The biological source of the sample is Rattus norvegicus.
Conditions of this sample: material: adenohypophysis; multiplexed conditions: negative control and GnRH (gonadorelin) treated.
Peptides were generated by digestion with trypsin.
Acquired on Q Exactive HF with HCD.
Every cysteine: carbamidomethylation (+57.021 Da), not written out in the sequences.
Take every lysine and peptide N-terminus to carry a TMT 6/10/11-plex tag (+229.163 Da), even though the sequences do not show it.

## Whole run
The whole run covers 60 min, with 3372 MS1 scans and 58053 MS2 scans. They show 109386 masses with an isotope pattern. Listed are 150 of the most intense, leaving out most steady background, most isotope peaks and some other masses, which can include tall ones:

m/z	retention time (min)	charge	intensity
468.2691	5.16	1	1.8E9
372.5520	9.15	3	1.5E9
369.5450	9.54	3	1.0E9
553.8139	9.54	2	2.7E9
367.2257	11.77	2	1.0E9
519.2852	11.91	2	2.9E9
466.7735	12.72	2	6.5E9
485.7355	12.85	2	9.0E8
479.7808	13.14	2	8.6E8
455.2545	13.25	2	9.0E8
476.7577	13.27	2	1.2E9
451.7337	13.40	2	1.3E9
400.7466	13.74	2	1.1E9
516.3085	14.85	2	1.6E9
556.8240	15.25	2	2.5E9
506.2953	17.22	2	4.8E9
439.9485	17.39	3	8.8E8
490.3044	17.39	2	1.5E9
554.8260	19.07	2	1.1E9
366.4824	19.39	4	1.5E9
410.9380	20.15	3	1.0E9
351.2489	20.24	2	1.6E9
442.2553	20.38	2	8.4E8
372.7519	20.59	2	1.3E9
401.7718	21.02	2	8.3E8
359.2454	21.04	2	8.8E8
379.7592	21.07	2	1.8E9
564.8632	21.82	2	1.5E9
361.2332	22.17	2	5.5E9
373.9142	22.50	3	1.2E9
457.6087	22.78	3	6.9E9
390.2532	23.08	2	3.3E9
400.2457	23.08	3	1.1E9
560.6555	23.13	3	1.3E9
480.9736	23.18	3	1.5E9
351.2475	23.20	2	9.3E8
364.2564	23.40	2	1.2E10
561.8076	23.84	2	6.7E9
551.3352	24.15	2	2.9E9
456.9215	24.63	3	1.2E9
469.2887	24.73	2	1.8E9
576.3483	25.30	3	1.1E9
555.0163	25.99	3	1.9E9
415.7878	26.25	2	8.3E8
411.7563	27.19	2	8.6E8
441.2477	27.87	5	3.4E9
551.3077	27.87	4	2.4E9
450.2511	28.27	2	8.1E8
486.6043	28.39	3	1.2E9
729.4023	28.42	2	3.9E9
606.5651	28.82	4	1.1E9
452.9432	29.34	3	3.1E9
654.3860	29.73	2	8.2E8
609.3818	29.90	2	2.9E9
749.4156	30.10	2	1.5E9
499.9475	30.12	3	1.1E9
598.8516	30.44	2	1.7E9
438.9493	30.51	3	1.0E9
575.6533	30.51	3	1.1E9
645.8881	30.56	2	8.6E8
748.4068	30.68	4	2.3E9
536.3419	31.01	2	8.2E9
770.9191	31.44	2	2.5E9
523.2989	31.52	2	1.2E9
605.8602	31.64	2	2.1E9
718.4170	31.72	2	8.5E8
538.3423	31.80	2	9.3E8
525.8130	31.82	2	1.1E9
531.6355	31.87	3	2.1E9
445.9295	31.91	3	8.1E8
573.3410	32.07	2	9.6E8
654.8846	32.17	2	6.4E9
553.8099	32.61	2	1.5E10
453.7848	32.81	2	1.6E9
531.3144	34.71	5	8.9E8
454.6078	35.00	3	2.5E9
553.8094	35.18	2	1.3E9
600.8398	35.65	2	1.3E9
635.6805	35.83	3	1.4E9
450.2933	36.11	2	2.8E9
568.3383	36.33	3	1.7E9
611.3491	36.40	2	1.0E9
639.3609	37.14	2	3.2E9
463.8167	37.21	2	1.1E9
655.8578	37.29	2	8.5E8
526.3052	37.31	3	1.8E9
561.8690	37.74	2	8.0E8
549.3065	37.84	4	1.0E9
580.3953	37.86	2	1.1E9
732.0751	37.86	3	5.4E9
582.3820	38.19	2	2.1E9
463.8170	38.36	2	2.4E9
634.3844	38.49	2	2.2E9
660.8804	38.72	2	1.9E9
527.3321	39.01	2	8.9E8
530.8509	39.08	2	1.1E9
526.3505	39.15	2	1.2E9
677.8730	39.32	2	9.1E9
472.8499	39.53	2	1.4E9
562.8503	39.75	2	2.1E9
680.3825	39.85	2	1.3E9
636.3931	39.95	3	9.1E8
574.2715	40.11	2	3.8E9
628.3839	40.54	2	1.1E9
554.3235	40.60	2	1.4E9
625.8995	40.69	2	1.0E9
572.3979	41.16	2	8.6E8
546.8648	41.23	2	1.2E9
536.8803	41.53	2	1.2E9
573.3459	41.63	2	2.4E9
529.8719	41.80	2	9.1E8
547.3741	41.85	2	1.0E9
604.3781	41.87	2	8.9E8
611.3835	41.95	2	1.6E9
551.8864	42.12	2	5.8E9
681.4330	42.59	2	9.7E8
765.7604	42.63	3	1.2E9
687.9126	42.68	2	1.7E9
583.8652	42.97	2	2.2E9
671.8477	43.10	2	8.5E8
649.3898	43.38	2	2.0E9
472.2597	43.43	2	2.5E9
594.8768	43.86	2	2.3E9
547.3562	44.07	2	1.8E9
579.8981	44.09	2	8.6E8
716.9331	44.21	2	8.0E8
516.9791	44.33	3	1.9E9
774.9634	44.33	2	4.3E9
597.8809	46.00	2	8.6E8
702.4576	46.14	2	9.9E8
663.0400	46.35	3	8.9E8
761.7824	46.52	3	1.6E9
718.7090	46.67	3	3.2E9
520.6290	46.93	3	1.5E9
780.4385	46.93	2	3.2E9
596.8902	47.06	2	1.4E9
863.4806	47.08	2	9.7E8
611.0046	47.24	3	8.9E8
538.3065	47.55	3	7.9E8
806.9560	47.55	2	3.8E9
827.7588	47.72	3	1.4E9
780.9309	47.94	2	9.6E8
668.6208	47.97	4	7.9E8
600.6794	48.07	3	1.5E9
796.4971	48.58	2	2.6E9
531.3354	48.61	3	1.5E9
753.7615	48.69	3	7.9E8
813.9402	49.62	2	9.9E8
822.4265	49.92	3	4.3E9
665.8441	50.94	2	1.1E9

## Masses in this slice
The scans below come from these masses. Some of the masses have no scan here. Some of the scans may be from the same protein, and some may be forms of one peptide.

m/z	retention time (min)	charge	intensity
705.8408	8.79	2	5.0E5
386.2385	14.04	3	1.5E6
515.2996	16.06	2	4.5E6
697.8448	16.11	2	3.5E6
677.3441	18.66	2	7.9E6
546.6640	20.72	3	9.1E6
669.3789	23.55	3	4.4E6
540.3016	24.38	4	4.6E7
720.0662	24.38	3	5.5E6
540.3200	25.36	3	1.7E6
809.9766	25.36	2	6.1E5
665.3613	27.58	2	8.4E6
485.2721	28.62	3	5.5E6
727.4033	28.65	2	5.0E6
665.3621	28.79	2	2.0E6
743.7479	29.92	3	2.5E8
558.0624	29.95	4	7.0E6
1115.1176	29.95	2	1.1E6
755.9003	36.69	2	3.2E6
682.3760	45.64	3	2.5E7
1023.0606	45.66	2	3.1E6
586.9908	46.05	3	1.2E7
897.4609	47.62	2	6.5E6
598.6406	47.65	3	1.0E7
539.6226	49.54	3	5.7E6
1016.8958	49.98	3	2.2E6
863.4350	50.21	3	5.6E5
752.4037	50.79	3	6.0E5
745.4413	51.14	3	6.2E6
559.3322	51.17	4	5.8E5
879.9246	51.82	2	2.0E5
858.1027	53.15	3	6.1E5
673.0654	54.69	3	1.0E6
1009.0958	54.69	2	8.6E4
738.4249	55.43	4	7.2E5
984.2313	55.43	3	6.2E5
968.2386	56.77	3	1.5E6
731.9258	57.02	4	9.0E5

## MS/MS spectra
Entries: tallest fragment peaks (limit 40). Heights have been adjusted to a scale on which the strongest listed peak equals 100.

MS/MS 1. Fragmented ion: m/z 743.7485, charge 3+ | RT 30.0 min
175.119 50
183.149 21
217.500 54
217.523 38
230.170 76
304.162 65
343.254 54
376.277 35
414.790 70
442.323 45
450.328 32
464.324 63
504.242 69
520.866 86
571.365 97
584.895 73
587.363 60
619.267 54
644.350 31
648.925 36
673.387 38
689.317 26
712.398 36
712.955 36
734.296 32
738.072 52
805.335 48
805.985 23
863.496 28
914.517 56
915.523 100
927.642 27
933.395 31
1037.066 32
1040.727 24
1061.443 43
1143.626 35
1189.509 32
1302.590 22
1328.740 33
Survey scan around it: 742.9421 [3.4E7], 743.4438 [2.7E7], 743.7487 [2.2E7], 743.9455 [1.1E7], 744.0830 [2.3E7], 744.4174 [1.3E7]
Top hit: KIQVLQQQADDAEER (confidence 98%)
Annotated peaks: [(175.119, "y1"), (230.170, "intact tag"), (304.162, "y2"), (414.790, "b3 2+"), (464.324, "b4 2+"), (504.242, "y4"), (520.866, "b5 2+"), (584.895, "b6 2+"), (619.267, "y5"), (648.925, "b7 2+"), (712.955, "b8 2+"), (734.296, "y6"), (738.072, "precursor-NH3 3+"), (805.335, "y7"), (805.985, "b10 2+"), (863.496, "b11 2+"), (927.642, "b4"), (933.395, "y8"), (1040.727, "b5"), (1061.443, "y9"), (1189.509, "y10"), (1302.590, "y11")]

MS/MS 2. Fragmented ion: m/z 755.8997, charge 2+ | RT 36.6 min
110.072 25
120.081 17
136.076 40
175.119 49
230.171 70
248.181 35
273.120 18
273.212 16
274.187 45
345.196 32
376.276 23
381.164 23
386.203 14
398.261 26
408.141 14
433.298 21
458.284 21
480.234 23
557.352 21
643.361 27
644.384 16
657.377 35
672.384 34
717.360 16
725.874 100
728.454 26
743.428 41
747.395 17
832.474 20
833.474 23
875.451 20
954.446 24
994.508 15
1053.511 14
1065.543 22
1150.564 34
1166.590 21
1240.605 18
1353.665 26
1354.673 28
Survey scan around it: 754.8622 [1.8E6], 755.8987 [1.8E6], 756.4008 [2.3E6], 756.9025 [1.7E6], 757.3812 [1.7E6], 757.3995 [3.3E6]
Top hit: DLVSCAYQVAR (confidence 99%)
Annotated peaks: [(136.076, "Y immonium"), (175.119, "y1"), (230.171, "intact tag"), (345.196, "b1"), (458.284, "b2"), (557.352, "b3"), (644.384, "b4"), (747.395, "precursor-NH3 2+"), (875.451, "b6"), (954.446, "y8"), (1053.511, "y9"), (1166.590, "b8")]

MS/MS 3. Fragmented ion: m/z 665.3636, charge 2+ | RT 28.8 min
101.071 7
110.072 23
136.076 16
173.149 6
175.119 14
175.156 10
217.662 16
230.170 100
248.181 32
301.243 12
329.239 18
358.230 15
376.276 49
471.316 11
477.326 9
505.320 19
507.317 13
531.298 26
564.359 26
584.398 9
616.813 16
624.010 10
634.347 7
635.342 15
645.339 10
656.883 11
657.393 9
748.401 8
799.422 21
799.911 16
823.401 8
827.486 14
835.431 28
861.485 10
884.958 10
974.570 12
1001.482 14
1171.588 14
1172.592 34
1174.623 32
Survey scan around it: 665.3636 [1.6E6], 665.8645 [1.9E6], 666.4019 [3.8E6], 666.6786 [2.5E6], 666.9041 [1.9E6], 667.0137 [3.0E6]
Top hit: VSDYEMK (confidence 99%)
Annotated peaks: [(136.076, "Y immonium"), (230.170, "intact tag"), (301.243, "a1"), (329.239, "b1"), (376.276, "y1"), (507.317, "y2"), (531.298, "b3"), (799.422, "y4"), (823.401, "b5"), (1001.482, "y6")]

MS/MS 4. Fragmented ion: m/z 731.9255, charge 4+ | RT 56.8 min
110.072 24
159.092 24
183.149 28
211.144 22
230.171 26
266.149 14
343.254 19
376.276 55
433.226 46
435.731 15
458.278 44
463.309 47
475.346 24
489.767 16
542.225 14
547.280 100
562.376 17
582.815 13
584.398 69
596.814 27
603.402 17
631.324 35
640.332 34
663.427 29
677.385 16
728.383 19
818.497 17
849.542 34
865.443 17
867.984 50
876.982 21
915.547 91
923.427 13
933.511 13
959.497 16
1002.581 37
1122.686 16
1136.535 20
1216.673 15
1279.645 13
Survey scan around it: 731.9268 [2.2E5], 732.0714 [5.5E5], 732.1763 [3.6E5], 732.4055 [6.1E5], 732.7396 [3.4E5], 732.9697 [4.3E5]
Top hit: LLQPPAPIMPLDTNWPLLTVSK plus a sodium ion in place of a proton (+21.982 Da), site not determined (confidence 40%)
Annotated peaks: [(159.092, "W immonium"), (230.171, "intact tag"), (266.149, "internal PPA"), (343.254, "b1"), (376.276, "y1"), (463.309, "y2"), (562.376, "y3"), (584.398, "b3"), (663.427, "y4"), (849.542, "b6"), (867.984, "y13 2+"), (933.511, "y14 2+")]

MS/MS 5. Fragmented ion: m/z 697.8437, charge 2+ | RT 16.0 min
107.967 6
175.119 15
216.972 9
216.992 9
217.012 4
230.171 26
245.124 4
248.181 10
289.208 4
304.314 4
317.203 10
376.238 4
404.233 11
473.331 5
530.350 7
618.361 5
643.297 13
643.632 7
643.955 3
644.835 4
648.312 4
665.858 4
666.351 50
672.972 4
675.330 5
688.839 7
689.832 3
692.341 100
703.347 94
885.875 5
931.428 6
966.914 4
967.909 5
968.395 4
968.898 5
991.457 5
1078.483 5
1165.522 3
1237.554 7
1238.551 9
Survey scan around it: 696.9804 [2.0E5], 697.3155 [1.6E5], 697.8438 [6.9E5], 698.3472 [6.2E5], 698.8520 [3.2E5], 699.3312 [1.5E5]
Top hit: SSPSDPMTTSR (confidence 98%)
Annotated peaks: [(175.119, "y1"), (230.171, "intact tag"), (245.124, "y2-NH3"), (289.208, "a1"), (317.203, "b1"), (376.238, "a2"), (404.233, "b2"), (688.839, "precursor-H2O 2+"), (692.341, "y6"), (703.347, "b5"), (991.457, "y9"), (1078.483, "y10")]

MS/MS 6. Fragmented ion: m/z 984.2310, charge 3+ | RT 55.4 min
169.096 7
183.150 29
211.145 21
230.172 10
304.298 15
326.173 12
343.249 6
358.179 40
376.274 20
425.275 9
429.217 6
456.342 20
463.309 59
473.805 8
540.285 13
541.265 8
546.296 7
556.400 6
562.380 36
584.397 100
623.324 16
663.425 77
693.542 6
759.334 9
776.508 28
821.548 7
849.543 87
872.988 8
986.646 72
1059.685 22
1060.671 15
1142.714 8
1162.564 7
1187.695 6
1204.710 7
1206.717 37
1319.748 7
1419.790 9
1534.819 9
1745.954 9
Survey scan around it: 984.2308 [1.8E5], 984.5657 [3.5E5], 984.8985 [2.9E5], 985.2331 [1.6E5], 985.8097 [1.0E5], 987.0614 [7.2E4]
Top hit: LLQPPAPIM(ox)PLDTNW(diox)PLLTVSK (confidence 90%)
Annotated peaks: [(169.096, "internal PA"), (183.150, "internal PI-CO"), (211.145, "internal PI"), (230.172, "intact tag"), (326.173, "internal PLD"), (343.249, "b1"), (358.179, "internal PIM(ox)"), (376.274, "y1"), (425.275, "internal PLLT"), (429.217, "internal W(diox)PL"), (456.342, "b2"), (463.309, "y2"), (541.265, "internal PLDTN"), (556.400, "a3"), (562.380, "y3"), (584.397, "b3"), (623.324, "internal PPAPIM(ox)"), (663.425, "y4"), (759.334, "internal PLDTNW(diox)"), (776.508, "y5"), (821.548, "a6"), (849.543, "b6"), (872.988, "y13 2+"), (986.646, "y7"), (1059.685, "b8"), (1142.714, "b9-CH4SO"), (1187.695, "y8-NH3"), (1204.710, "y8"), (1206.717, "b9"), (1419.790, "y10"), (1534.819, "y11")]

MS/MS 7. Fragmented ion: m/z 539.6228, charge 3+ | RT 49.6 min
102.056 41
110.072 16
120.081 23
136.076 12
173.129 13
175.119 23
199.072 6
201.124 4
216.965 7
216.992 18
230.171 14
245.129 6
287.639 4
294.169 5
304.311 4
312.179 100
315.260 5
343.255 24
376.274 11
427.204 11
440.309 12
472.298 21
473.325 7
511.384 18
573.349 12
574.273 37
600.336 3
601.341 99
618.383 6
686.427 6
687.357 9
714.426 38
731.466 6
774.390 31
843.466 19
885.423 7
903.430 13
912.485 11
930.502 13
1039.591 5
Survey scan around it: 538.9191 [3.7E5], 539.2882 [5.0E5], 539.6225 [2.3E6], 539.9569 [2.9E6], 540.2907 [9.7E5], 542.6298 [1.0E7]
Top hit: LEEIESLFDHR (confidence 99%)
Annotated peaks: [(102.056, "E immonium"), (110.072, "H immonium"), (120.081, "F immonium"), (173.129, "internal SL-CO"), (175.119, "y1"), (201.124, "internal SL"), (230.171, "intact tag"), (287.639, "y4 2+"), (294.169, "y2-H2O"), (312.179, "y2"), (315.260, "a1"), (343.255, "b1"), (427.204, "y3"), (472.298, "b2"), (573.349, "a3"), (574.273, "y4"), (601.341, "b3"), (686.427, "a4"), (687.357, "y5"), (714.426, "b4"), (774.390, "y6"), (843.466, "b5"), (885.423, "y7-H2O"), (903.430, "y7"), (912.485, "b6-H2O"), (930.502, "b6")]

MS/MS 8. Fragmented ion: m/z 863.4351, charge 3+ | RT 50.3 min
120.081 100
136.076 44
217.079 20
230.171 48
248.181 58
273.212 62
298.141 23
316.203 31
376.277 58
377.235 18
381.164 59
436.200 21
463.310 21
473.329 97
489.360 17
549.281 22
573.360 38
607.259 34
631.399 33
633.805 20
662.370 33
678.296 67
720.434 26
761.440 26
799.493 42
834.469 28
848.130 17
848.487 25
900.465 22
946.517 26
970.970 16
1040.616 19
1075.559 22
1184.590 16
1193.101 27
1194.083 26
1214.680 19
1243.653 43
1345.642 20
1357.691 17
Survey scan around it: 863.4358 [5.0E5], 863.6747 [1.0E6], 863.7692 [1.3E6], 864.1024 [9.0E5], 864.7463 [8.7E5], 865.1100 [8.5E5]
Top hit: FPVFNM(ox)SYNPAENAVLLCTR (confidence 99%)
Annotated peaks: [(120.081, "F immonium"), (136.076, "Y immonium"), (230.171, "intact tag"), (298.141, "internal PAE"), (377.235, "b1"), (436.200, "y3"), (549.281, "y4"), (573.360, "b3"), (662.370, "y5"), (720.434, "b4"), (761.440, "y6"), (834.469, "b5"), (946.517, "y8"), (1075.559, "y9"), (1243.653, "y11"), (1345.642, "b9"), (1357.691, "y12")]

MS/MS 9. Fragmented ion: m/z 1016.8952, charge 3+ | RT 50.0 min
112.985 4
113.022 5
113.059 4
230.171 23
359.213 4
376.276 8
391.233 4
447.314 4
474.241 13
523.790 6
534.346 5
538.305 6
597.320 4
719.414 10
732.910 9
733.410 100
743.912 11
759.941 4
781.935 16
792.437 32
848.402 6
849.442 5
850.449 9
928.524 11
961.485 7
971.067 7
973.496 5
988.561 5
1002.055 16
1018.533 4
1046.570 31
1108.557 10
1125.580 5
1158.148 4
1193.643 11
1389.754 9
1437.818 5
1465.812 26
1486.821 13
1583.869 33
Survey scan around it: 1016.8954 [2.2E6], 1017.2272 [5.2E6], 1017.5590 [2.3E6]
Top hit: EDSWTLFKPPPVFPVDNSSAK (confidence 99%)
Annotated peaks: [(230.171, "intact tag"), (359.213, "b1"), (376.276, "y1"), (391.233, "internal PPPV"), (447.314, "y2"), (474.241, "b2"), (523.790, "y8 2+"), (534.346, "y3"), (538.305, "internal PPPVF"), (597.320, "y9 2+"), (733.410, "b8 2+"), (743.912, "y12 2+"), (781.935, "b9 2+"), (792.437, "y13 2+"), (848.402, "b5"), (850.449, "y6"), (928.524, "b12 2+"), (961.485, "b6"), (971.067, "y14 2+"), (1002.055, "b13 2+"), (1046.570, "y8"), (1108.557, "b7"), (1193.643, "y9"), (1389.754, "y11"), (1437.818, "a8"), (1465.812, "b8"), (1486.821, "y12"), (1583.869, "y13")]

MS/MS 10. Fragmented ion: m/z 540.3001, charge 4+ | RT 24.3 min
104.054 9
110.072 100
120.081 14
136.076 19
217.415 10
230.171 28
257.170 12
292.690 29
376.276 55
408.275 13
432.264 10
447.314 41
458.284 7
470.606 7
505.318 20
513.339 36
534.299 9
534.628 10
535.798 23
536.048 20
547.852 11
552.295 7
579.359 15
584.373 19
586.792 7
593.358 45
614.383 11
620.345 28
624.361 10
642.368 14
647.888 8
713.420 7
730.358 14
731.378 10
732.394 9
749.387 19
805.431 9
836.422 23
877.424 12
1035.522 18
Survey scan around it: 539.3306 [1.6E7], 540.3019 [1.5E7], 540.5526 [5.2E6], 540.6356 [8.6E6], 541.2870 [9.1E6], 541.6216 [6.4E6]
Top hit: IDKPLCHSEDEK (confidence 99%)
Annotated peaks: [(110.072, "H immonium"), (230.171, "intact tag"), (376.276, "y1"), (408.275, "b3 2+"), (458.284, "b2"), (470.606, "b8 3+"), (505.318, "y2"), (513.339, "b5 2+"), (535.798, "precursor-H2O 4+"), (536.048, "precursor-NH3 4+"), (593.358, "b6 2+"), (620.345, "y3"), (731.378, "y4-H2O"), (749.387, "y4"), (836.422, "y5")]

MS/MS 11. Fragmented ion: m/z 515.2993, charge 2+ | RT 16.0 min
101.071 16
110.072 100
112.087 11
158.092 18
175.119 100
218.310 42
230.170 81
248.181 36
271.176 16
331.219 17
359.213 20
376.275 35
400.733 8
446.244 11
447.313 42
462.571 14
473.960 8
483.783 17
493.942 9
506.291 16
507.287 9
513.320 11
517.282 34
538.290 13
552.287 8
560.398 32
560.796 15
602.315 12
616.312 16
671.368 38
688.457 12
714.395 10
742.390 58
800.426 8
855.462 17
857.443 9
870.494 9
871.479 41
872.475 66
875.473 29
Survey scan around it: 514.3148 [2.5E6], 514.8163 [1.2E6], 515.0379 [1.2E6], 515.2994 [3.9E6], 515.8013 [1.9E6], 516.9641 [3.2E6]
Top hit: ESAPGALR (confidence 98%)
Annotated peaks: [(112.087, "R-NH3 immonium"), (158.092, "y1-NH3"), (175.119, "y1"), (230.170, "intact tag"), (271.176, "y2-NH3"), (331.219, "a1"), (359.213, "b1"), (446.244, "b2"), (506.291, "precursor-H2O 2+"), (513.320, "y5"), (517.282, "b3"), (671.368, "b5"), (714.395, "a6"), (742.390, "b6"), (855.462, "b7")]

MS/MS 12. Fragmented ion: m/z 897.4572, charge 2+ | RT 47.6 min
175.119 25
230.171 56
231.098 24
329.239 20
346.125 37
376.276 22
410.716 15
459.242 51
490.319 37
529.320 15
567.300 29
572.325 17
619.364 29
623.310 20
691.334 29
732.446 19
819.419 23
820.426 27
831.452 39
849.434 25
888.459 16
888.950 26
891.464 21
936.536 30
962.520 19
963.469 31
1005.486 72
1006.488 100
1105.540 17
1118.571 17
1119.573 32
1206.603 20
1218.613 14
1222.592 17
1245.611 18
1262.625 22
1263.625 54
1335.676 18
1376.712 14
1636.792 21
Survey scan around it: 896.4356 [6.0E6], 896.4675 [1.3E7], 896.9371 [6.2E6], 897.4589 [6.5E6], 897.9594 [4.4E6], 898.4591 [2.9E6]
Top hit: NDIFEDAAILCQR (confidence 99%)
Annotated peaks: [(175.119, "y1"), (230.171, "intact tag"), (459.242, "b2"), (572.325, "b3"), (831.452, "y7"), (888.459, "precursor-H2O 2+"), (888.950, "precursor-NH3 2+"), (963.469, "b6"), (1105.540, "b8"), (1218.613, "b9"), (1222.592, "y10"), (1335.676, "y11")]

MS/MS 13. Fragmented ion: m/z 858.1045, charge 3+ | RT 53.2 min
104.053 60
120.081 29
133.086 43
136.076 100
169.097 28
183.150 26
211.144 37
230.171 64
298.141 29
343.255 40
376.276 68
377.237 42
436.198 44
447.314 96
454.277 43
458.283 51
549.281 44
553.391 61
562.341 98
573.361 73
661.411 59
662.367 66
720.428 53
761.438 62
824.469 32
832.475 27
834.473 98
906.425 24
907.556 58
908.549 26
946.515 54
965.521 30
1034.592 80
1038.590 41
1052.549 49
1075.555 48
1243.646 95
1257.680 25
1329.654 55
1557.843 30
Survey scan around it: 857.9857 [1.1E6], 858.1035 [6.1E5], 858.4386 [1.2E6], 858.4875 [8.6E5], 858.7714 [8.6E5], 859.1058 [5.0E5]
Compared with scan 8, the neutral mass is about 15.99 Da lighter. Shared peaks include scan 8's b5, y3, y4, y5, y6, y8, y9 and y11. Moved by the same mass: scan 8's b9 to 1329.654.
Top hit: FPVFNMSYNPAENAVLLCTR (confidence 99%)
Annotated peaks: [(104.053, "M immonium"), (120.081, "F immonium"), (136.076, "Y immonium"), (169.097, "internal PA"), (230.171, "intact tag"), (298.141, "internal PAE"), (377.237, "b1"), (436.198, "y3"), (549.281, "y4"), (573.361, "b3"), (662.367, "y5"), (720.428, "b4"), (761.438, "y6"), (832.475, "y7"), (834.473, "b5"), (946.515, "y8"), (965.521, "b6"), (1052.549, "b7"), (1075.555, "y9"), (1243.646, "y11"), (1329.654, "b9")]

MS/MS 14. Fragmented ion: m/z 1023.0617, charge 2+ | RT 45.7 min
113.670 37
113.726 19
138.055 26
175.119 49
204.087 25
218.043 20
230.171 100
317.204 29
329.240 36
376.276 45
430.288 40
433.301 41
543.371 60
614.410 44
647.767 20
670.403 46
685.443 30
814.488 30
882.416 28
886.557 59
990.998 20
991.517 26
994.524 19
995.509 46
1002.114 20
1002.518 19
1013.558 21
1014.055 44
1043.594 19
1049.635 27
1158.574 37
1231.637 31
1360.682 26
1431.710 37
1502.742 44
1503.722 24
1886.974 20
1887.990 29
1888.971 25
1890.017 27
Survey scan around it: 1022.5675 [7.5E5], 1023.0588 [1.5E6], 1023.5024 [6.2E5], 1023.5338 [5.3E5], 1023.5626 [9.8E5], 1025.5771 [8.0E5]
Top hit: SLLAAESAASLQGAELER (confidence 90%)
Annotated peaks: [(175.119, "y1"), (230.171, "intact tag"), (317.204, "b1"), (430.288, "b2"), (543.371, "b3"), (614.410, "b4"), (685.443, "b5"), (814.488, "b6"), (1002.518, "y9"), (1014.055, "precursor-H2O 2+"), (1043.594, "b9"), (1231.637, "y12"), (1360.682, "y13"), (1431.710, "y14"), (1502.742, "y15")]

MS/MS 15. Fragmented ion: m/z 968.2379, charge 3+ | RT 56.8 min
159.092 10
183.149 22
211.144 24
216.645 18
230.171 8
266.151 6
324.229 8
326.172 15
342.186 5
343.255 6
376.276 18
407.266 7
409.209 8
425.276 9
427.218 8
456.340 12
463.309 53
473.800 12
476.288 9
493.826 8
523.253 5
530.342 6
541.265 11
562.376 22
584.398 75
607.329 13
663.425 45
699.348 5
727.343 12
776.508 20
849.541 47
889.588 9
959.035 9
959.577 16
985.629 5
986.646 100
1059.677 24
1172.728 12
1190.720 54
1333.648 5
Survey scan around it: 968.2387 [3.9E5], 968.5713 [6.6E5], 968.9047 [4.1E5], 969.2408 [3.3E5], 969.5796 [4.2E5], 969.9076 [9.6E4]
Relative to scan 6, this peptide measures about 47.98 Da lighter. Recurring here: scan 6's b6, b8, y1, y2, y3, y4, y5 and y7.
Top hit: LLQPPAPIMPLDTNWPLLTVSK (confidence 99%)
Annotated peaks: [(159.092, "W immonium"), (183.149, "internal PI-CO"), (211.144, "internal PI"), (230.171, "intact tag"), (266.151, "internal PPA"), (324.229, "internal PLL"), (326.172, "internal PLD"), (342.186, "internal PIM"), (343.255, "b1"), (376.276, "y1"), (425.276, "internal PLLT"), (427.218, "internal PLDT"), (456.340, "b2"), (463.309, "y2"), (476.288, "internal PPAPI"), (493.826, "y7 2+"), (541.265, "internal PLDTN"), (562.376, "y3"), (584.398, "b3"), (607.329, "internal PPAPIM"), (663.425, "y4"), (727.343, "internal PLDTNW"), (776.508, "y5"), (849.541, "b6"), (889.588, "y6"), (986.646, "y7"), (1059.677, "b8"), (1172.728, "y8"), (1190.720, "b9")]

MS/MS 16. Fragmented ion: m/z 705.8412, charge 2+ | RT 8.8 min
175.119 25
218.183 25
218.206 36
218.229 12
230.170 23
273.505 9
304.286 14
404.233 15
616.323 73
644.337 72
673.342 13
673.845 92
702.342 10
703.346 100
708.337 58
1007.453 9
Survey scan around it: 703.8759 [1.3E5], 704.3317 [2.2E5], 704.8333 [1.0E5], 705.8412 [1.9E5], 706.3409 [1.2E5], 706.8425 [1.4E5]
Compared with scan 5, the neutral mass is about 15.99 Da heavier. Recurring here: that scan's b2, b5 and y1. Moved by the same mass: scan 5's y6 to 708.337, y9 to 1007.453.
Top hit: SSPSDPM(ox)TTSR (confidence 90%)
Annotated peaks: [(175.119, "y1"), (230.170, "intact tag"), (404.233, "b2"), (644.337, "y6-CH4SO"), (673.845, "precursor-CH4SO 2+"), (703.346, "b5"), (708.337, "y6"), (1007.453, "y9")]

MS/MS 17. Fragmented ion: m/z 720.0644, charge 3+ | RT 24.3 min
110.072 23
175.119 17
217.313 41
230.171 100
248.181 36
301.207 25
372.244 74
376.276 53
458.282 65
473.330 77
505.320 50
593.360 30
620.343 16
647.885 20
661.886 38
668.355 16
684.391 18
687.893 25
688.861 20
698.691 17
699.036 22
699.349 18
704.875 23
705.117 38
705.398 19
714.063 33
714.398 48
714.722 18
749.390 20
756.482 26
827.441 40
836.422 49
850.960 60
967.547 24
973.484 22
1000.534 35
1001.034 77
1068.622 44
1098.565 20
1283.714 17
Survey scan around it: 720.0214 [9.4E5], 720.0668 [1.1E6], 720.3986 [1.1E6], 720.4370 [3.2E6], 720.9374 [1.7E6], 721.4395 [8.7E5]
The same neutral mass as scan 10, at another charge and at about the same time. Shared peaks include that scan's b2, b6 2+, y1, y2, y3, y4 and y5.
Top hit: IDKPLCHSEDEK (confidence 99%)
Annotated peaks: [(110.072, "H immonium"), (230.171, "intact tag"), (376.276, "y1"), (458.282, "b2"), (505.320, "y2"), (593.360, "b6 2+"), (620.343, "y3"), (661.886, "b7 2+"), (705.398, "b8 2+"), (714.063, "precursor-H2O 3+"), (714.398, "precursor-NH3 3+"), (749.390, "y4"), (827.441, "b10 2+"), (836.422, "y5"), (850.960, "y10 2+"), (973.484, "y6")]
Probably mixed in: AAPQSPSVPK, charge 2, m/z 720.44; its peaks: b2 372.244, y2 473.330, b5 684.391, y5 756.482, b8 967.547, y8 1068.622

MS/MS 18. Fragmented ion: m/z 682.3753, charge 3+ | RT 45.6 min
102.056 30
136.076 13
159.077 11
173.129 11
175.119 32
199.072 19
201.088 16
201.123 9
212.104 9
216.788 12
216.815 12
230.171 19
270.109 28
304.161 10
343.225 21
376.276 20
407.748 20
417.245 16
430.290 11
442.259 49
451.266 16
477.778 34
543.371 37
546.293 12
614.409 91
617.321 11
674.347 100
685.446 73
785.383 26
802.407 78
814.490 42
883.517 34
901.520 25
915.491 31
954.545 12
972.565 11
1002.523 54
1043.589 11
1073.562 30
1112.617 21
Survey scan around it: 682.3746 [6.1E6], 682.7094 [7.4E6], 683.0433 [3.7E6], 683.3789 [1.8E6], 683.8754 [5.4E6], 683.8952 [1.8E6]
The same neutral mass as scan 14, in a different charge state and at about the same time. Recurring here: that scan's b2, b3, b4, b5, b6, b9, y1 and y9.
Top hit: SLLAAESAASLQGAELER (confidence 99%)
Annotated peaks: [(102.056, "E immonium"), (159.077, "internal SA"), (173.129, "internal SL-CO"), (175.119, "y1"), (201.088, "internal AE"), (201.123, "internal SL"), (230.171, "intact tag"), (304.161, "y2"), (417.245, "y3"), (430.290, "b2"), (543.371, "b3"), (546.293, "y4"), (614.409, "b4"), (617.321, "y5"), (674.347, "y6"), (685.446, "b5"), (785.383, "y7-NH3"), (802.407, "y7"), (814.490, "b6"), (883.517, "b7-H2O"), (901.520, "b7"), (915.491, "y8"), (954.545, "b8-H2O"), (972.565, "b8"), (1002.523, "y9"), (1043.589, "b9"), (1073.562, "y10"), (1112.617, "b10-H2O")]

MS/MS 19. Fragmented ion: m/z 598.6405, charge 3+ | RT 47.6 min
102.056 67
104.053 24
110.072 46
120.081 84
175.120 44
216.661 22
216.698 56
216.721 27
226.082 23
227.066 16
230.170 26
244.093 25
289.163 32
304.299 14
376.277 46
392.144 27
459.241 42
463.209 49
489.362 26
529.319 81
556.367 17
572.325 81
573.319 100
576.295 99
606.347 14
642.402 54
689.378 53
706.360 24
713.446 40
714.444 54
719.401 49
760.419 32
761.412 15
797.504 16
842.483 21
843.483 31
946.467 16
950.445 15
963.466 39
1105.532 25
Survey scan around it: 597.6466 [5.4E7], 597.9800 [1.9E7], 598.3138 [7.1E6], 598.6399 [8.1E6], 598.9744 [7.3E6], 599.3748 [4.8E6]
The same neutral mass as scan 12, at another charge and at about the same time. The peaks in common include scan 12's b2, b3, b6, b8 and y1.
Top hit: NDIFEDAAILCQR (confidence 99%)
Annotated peaks: [(102.056, "E immonium"), (120.081, "F immonium"), (175.120, "y1"), (230.170, "intact tag"), (392.144, "internal FED"), (459.241, "b2"), (463.209, "y3"), (572.325, "b3"), (576.295, "y4"), (689.378, "y5"), (719.401, "b4"), (760.419, "y6"), (946.467, "y8"), (963.466, "b6"), (1105.532, "b8")]

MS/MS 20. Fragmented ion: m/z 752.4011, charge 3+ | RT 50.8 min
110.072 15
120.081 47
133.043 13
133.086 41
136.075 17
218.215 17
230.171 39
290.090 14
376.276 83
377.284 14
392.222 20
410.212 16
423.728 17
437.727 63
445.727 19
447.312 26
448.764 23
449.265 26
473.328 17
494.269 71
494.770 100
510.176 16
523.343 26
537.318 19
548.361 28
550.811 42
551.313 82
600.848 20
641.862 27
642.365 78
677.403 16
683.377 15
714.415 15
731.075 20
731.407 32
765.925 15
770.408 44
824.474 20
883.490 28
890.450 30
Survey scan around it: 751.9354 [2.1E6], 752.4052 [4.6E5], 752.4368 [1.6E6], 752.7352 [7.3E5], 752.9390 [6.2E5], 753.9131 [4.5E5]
Top hit: ELAM(ox)EALEGLEFETAK (confidence 90%)
Annotated peaks: [(120.081, "F immonium"), (230.171, "intact tag"), (376.276, "y1"), (447.312, "y2"), (548.361, "y3"), (677.403, "y4"), (683.377, "y10 2+"), (824.474, "y5"), (890.450, "b6")]

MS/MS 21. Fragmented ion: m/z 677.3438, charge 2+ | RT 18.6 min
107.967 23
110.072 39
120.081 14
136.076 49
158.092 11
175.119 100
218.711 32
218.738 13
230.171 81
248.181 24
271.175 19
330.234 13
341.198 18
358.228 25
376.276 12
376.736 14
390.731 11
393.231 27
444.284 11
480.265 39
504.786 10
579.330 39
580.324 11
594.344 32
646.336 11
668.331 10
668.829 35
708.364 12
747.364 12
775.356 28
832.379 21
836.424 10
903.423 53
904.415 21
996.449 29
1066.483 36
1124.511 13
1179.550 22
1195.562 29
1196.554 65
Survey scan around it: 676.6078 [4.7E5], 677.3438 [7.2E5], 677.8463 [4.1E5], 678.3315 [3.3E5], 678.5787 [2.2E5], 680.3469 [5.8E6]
Top hit: QCQEGAYLR (confidence 99%)
Annotated peaks: [(136.076, "Y immonium"), (158.092, "y1-NH3"), (175.119, "y1"), (230.171, "intact tag"), (271.175, "y2-NH3"), (330.234, "a1"), (358.228, "b1"), (579.330, "y5"), (668.331, "precursor-H2O 2+"), (668.829, "precursor-NH3 2+"), (708.364, "y6"), (747.364, "a4"), (775.356, "b4"), (832.379, "b5"), (836.424, "y7"), (903.423, "b6"), (996.449, "y8"), (1066.483, "b7"), (1179.550, "b8")]

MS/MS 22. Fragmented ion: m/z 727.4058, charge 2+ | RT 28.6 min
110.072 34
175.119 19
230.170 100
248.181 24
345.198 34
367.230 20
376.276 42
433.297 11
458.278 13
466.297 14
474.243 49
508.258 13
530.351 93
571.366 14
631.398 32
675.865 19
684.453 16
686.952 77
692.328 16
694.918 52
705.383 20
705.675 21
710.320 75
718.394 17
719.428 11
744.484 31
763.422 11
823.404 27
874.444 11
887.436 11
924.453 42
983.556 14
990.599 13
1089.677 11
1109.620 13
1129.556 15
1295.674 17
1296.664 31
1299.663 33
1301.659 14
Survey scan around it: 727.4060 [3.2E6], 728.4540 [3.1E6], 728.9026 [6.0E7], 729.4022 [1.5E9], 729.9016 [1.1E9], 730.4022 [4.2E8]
Top hit: DYSDITPGK (confidence 99%)
Annotated peaks: [(230.170, "intact tag"), (345.198, "b1"), (376.276, "y1"), (433.297, "y2"), (508.258, "b2"), (530.351, "y3"), (631.398, "y4"), (710.320, "b4"), (718.394, "precursor-H2O 2+"), (744.484, "y5"), (823.404, "b5"), (924.453, "b6")]

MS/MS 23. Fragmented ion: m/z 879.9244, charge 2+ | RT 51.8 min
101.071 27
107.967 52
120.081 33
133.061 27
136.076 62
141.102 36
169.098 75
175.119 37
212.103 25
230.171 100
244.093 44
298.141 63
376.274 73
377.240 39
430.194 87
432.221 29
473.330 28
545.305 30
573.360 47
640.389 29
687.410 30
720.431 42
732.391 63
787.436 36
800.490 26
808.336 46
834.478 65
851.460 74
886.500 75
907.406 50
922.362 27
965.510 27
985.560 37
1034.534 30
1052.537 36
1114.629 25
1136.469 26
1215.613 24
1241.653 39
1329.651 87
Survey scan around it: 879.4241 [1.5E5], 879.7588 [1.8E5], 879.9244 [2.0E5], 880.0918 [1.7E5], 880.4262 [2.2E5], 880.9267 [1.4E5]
Compared with scan 13, this peptide measures about 813.46 Da lighter. The peaks in common include scan 13's b1, b3, b4, b5, b6, b7 and b9. Shifted by that mass: that scan's y8 to 133.061 (y1 here), y11 to 430.194 (y4 here).
Top hit: FPVFNMSYNPAEN (confidence 99%)
Annotated peaks: [(120.081, "F immonium"), (133.061, "y1"), (136.076, "Y immonium"), (230.171, "intact tag"), (244.093, "y2-H2O"), (298.141, "internal PAE"), (377.240, "b1"), (430.194, "y4"), (573.360, "b3"), (720.431, "b4"), (834.478, "b5"), (965.510, "b6"), (1034.534, "b7-H2O"), (1052.537, "b7"), (1215.613, "b8"), (1329.651, "b9")]

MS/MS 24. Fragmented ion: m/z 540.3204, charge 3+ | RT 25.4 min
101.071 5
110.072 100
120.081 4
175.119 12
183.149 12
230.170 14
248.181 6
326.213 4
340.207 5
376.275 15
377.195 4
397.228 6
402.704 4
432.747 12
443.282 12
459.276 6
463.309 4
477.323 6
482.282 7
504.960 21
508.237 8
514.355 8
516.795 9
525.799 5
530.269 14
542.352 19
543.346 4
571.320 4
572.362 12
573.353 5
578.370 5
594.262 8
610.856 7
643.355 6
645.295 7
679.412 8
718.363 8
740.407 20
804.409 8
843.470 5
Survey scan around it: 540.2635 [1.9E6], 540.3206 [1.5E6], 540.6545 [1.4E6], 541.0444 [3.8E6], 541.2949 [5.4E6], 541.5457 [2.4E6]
Top hit: QTLPSSPTTTK (confidence 90%)
Annotated peaks: [(101.071, "Q immonium"), (230.170, "intact tag"), (340.207, "y4 2+"), (376.275, "y1"), (459.276, "b2"), (477.323, "y2"), (572.362, "b3"), (578.370, "y3"), (679.412, "y4"), (843.470, "b6")]

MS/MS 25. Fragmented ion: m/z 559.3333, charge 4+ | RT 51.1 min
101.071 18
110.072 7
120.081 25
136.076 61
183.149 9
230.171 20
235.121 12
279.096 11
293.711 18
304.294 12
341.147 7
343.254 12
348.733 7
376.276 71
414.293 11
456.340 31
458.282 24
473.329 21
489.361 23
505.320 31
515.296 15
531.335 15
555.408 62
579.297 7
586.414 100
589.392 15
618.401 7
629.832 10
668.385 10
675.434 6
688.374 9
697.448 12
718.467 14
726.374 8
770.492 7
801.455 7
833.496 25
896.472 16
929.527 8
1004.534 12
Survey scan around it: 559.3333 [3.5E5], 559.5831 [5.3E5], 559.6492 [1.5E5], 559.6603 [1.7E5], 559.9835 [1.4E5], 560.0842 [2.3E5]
Top hit: LLVYDTSDGTLLQPLK (confidence 99%)
Annotated peaks: [(101.071, "Q immonium"), (136.076, "Y immonium"), (230.171, "intact tag"), (279.096, "internal YD"), (293.711, "y3 2+"), (343.254, "b1"), (376.276, "y1"), (456.340, "b2"), (489.361, "y2"), (555.408, "b3"), (586.414, "y3"), (697.448, "y4-NH3"), (718.467, "b4"), (833.496, "b5")]

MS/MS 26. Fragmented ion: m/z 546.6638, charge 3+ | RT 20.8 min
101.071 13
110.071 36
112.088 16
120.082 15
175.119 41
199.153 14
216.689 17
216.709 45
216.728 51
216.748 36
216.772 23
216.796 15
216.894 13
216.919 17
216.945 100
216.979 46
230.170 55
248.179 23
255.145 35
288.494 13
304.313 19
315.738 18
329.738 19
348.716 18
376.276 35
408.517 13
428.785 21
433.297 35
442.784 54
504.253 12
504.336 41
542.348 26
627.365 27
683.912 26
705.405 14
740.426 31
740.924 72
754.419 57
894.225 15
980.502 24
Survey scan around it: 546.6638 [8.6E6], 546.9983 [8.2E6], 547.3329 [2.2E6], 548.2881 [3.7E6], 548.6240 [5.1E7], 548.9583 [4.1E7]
Top hit: KAPEPSQGLPR (confidence 95%)
Annotated peaks: [(101.071, "Q immonium"), (112.088, "R-NH3 immonium"), (175.119, "y1"), (230.170, "intact tag"), (255.145, "y2-NH3"), (329.738, "b2 2+"), (442.784, "b4 2+"), (627.365, "b8 2+"), (683.912, "b9 2+"), (754.419, "y7"), (980.502, "y9")]

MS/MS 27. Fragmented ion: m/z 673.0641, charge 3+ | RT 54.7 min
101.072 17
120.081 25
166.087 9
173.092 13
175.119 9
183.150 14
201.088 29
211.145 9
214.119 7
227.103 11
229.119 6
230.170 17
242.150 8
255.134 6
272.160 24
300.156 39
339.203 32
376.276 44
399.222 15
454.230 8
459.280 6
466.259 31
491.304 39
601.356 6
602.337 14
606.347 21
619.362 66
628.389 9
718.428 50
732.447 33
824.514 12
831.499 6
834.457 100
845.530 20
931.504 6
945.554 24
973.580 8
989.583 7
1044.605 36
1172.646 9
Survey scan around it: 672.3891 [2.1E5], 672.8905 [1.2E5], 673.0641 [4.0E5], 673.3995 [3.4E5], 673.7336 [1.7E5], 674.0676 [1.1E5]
Top hit: QTFIDPLQLLQDK (confidence 99%)
Annotated peaks: [(101.072, "Q immonium"), (120.081, "F immonium"), (183.150, "internal PL-CO"), (211.145, "internal PL"), (229.119, "internal ID"), (230.170, "intact tag"), (242.150, "internal LQ"), (339.203, "internal PLQ"), (376.276, "y1"), (454.230, "internal DPLQ"), (459.280, "b2"), (491.304, "y2"), (601.356, "y3-H2O"), (602.337, "y3-NH3"), (606.347, "b3"), (619.362, "y3"), (732.447, "y4"), (834.457, "b5"), (845.530, "y5"), (931.504, "b6"), (973.580, "y6"), (1044.605, "b7"), (1172.646, "b8")]

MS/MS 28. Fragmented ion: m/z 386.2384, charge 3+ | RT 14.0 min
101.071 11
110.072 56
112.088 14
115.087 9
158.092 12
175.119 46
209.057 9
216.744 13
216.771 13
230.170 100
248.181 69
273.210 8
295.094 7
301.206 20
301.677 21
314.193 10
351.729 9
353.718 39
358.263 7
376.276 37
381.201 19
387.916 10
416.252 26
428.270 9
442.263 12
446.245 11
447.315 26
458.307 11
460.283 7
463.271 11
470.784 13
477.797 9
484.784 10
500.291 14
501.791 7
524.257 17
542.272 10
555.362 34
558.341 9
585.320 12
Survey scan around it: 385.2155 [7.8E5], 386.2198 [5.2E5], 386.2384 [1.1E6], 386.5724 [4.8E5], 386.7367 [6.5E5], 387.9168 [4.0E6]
Top hit: SERPALVR (confidence 85%)
Annotated peaks: [(112.088, "R-NH3 immonium"), (158.092, "y1-NH3"), (175.119, "y1"), (230.170, "intact tag"), (301.677, "b3 2+"), (442.263, "b6 2+"), (446.245, "b2"), (458.307, "y4"), (555.362, "y5"), (585.320, "b3-NH3")]

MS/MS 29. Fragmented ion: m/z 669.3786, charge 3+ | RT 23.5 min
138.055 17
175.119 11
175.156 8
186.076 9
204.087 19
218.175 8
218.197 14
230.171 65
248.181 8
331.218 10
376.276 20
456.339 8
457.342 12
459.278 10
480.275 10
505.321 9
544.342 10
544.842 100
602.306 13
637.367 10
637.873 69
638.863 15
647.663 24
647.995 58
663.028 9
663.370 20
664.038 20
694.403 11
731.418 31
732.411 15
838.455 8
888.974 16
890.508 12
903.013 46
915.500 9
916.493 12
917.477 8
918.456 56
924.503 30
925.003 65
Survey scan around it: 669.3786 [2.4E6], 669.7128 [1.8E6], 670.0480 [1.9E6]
Top hit: TQCIADKPEEK (confidence 99%)
Annotated peaks: [(230.171, "intact tag"), (331.218, "b1"), (376.276, "y1"), (459.278, "b2"), (505.321, "y2"), (544.842, "y5 2+"), (637.873, "y7 2+"), (663.370, "precursor-H2O 3+"), (731.418, "y4"), (838.455, "y10 2+"), (918.456, "b6")]

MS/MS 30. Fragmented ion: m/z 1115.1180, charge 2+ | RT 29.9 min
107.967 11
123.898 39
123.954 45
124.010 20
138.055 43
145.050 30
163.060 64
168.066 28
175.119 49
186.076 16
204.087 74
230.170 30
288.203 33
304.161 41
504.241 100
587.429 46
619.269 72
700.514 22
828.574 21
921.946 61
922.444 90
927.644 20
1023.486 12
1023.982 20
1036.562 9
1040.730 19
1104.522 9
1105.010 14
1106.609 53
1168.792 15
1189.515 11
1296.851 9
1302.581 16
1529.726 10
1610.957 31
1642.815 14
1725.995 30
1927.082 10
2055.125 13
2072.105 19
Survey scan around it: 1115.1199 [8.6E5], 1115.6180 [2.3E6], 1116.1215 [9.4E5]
The same neutral mass as scan 1, in a different charge state and at about the same time. The peaks in common include scan 1's b4, b5, y1, y2, y4, y5, y10 and y11.
Top hit: KIQVLQQQADDAEER (confidence 99%)
Annotated peaks: [(175.119, "y1"), (230.170, "intact tag"), (304.161, "y2"), (504.241, "y4"), (587.429, "b1"), (619.269, "y5"), (700.514, "b2"), (828.574, "b3"), (927.644, "b4"), (1040.730, "b5"), (1106.609, "precursor-NH3 2+"), (1168.792, "b6"), (1189.515, "y10"), (1296.851, "b7"), (1302.581, "y11"), (1529.726, "y13"), (1610.957, "b10"), (1642.815, "y14"), (1725.995, "b11"), (2055.125, "b14")]

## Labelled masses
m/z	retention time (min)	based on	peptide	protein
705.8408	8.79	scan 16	SSPSDPM(ox)TTSR	Nova1
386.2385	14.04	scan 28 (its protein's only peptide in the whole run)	SERPALVR	Apc (rests on one peptide)
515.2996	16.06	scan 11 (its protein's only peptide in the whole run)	ESAPGALR	Ggt7 (rests on one peptide)
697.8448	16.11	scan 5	SSPSDPMTTSR	Nova1
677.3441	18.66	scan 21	QCQEGAYLR	Exoc5
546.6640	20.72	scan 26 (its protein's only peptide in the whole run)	KAPEPSQGLPR	Abcc8 (rests on one peptide)
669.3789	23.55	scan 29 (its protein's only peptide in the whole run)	TQCIADKPEEK	Ltbp3 (rests on one peptide)
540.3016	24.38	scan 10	IDKPLCHSEDEK	Stim1
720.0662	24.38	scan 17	IDKPLCHSEDEK	Stim1
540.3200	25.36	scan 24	QTLPSSPTTTK	Nova1
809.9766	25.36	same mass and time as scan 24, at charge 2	QTLPSSPTTTK	Nova1
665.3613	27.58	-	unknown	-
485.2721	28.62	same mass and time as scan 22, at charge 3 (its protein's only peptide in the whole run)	DYSDITPGK	Gtf2e2 (rests on one peptide)
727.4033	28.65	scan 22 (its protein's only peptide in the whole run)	DYSDITPGK	Gtf2e2 (rests on one peptide)
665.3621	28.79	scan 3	VSDYEMK	Pcna
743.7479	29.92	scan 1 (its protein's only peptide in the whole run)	KIQVLQQQADDAEER	Tpm3 (rests on one peptide)
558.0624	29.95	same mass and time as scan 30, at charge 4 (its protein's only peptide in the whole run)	KIQVLQQQADDAEER	Tpm3 (rests on one peptide)
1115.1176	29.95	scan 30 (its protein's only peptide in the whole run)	KIQVLQQQADDAEER	Tpm3 (rests on one peptide)
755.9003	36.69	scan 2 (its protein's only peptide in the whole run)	DLVSCAYQVAR	Fgfr1 (rests on one peptide)
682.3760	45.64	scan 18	SLLAAESAASLQGAELER	Slc2a13
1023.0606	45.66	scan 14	SLLAAESAASLQGAELER	Slc2a13
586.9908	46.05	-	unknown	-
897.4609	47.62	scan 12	NDIFEDAAILCQR	Exoc5
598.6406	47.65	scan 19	NDIFEDAAILCQR	Exoc5
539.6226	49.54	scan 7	LEEIESLFDHR	Slc2a13
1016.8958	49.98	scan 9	EDSWTLFKPPPVFPVDNSSAK	Nufip2
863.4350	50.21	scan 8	FPVFNM(ox)SYNPAENAVLLCTR	Copa
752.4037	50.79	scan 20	ELAM(ox)EALEGLEFETAK	Ift122
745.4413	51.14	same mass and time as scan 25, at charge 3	LLVYDTSDGTLLQPLK	Ift122
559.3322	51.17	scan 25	LLVYDTSDGTLLQPLK	Ift122
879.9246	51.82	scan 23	FPVFNMSYNPAEN	Copa
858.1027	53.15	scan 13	FPVFNMSYNPAENAVLLCTR	Copa
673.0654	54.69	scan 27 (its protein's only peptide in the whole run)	QTFIDPLQLLQDK	Sh3gl3 (rests on one peptide)
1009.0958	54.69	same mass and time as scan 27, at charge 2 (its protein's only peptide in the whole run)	QTFIDPLQLLQDK	Sh3gl3 (rests on one peptide)
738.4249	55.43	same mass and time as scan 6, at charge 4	LLQPPAPIM(ox)PLDTNW(diox)PLLTVSK	Copa
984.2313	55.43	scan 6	LLQPPAPIM(ox)PLDTNW(diox)PLLTVSK	Copa
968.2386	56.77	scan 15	LLQPPAPIMPLDTNWPLLTVSK	Copa
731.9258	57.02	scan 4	LLQPPAPIMPLDTNWPLLTVSK, carrying a sodium ion in place of a proton (+21.982 Da) at an undetermined site (only a guess)	Copa, if the peptide is right

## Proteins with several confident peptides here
- Scans 5, 16 and 24: 2 peptides of Neuro-oncological ventral antigen 1, isoform CRA_b (Nova1, A6HBF6). These scans cover residues 149-170 of its 507 residues.
- Scans 6, 8, 13, 15 and 23: 3 peptides of Coatomer subunit alpha (Copa, G3V6T1). These scans cover residues 366-385 and 797-818 of its 1227 residues. Scan 4 may belong here too.
- Scans 7, 14 and 18: 2 peptides of Proton myo-inositol cotransporter (Slc2a13, Q921A2). These scans cover residues 38-55 and 591-601 of its 637 residues.
- Scans 12, 19 and 21: 2 peptides of Exocyst complex component 5 (Exoc5, P97878). These scans cover residues 235-256 of its 708 residues.
- Scans 20 and 25: 2 peptides of Intraflagellar transport protein 122 homolog (Ift122, A0ABK0LHF1). These scans cover residues 105-120 and 659-674 of its 1252 residues.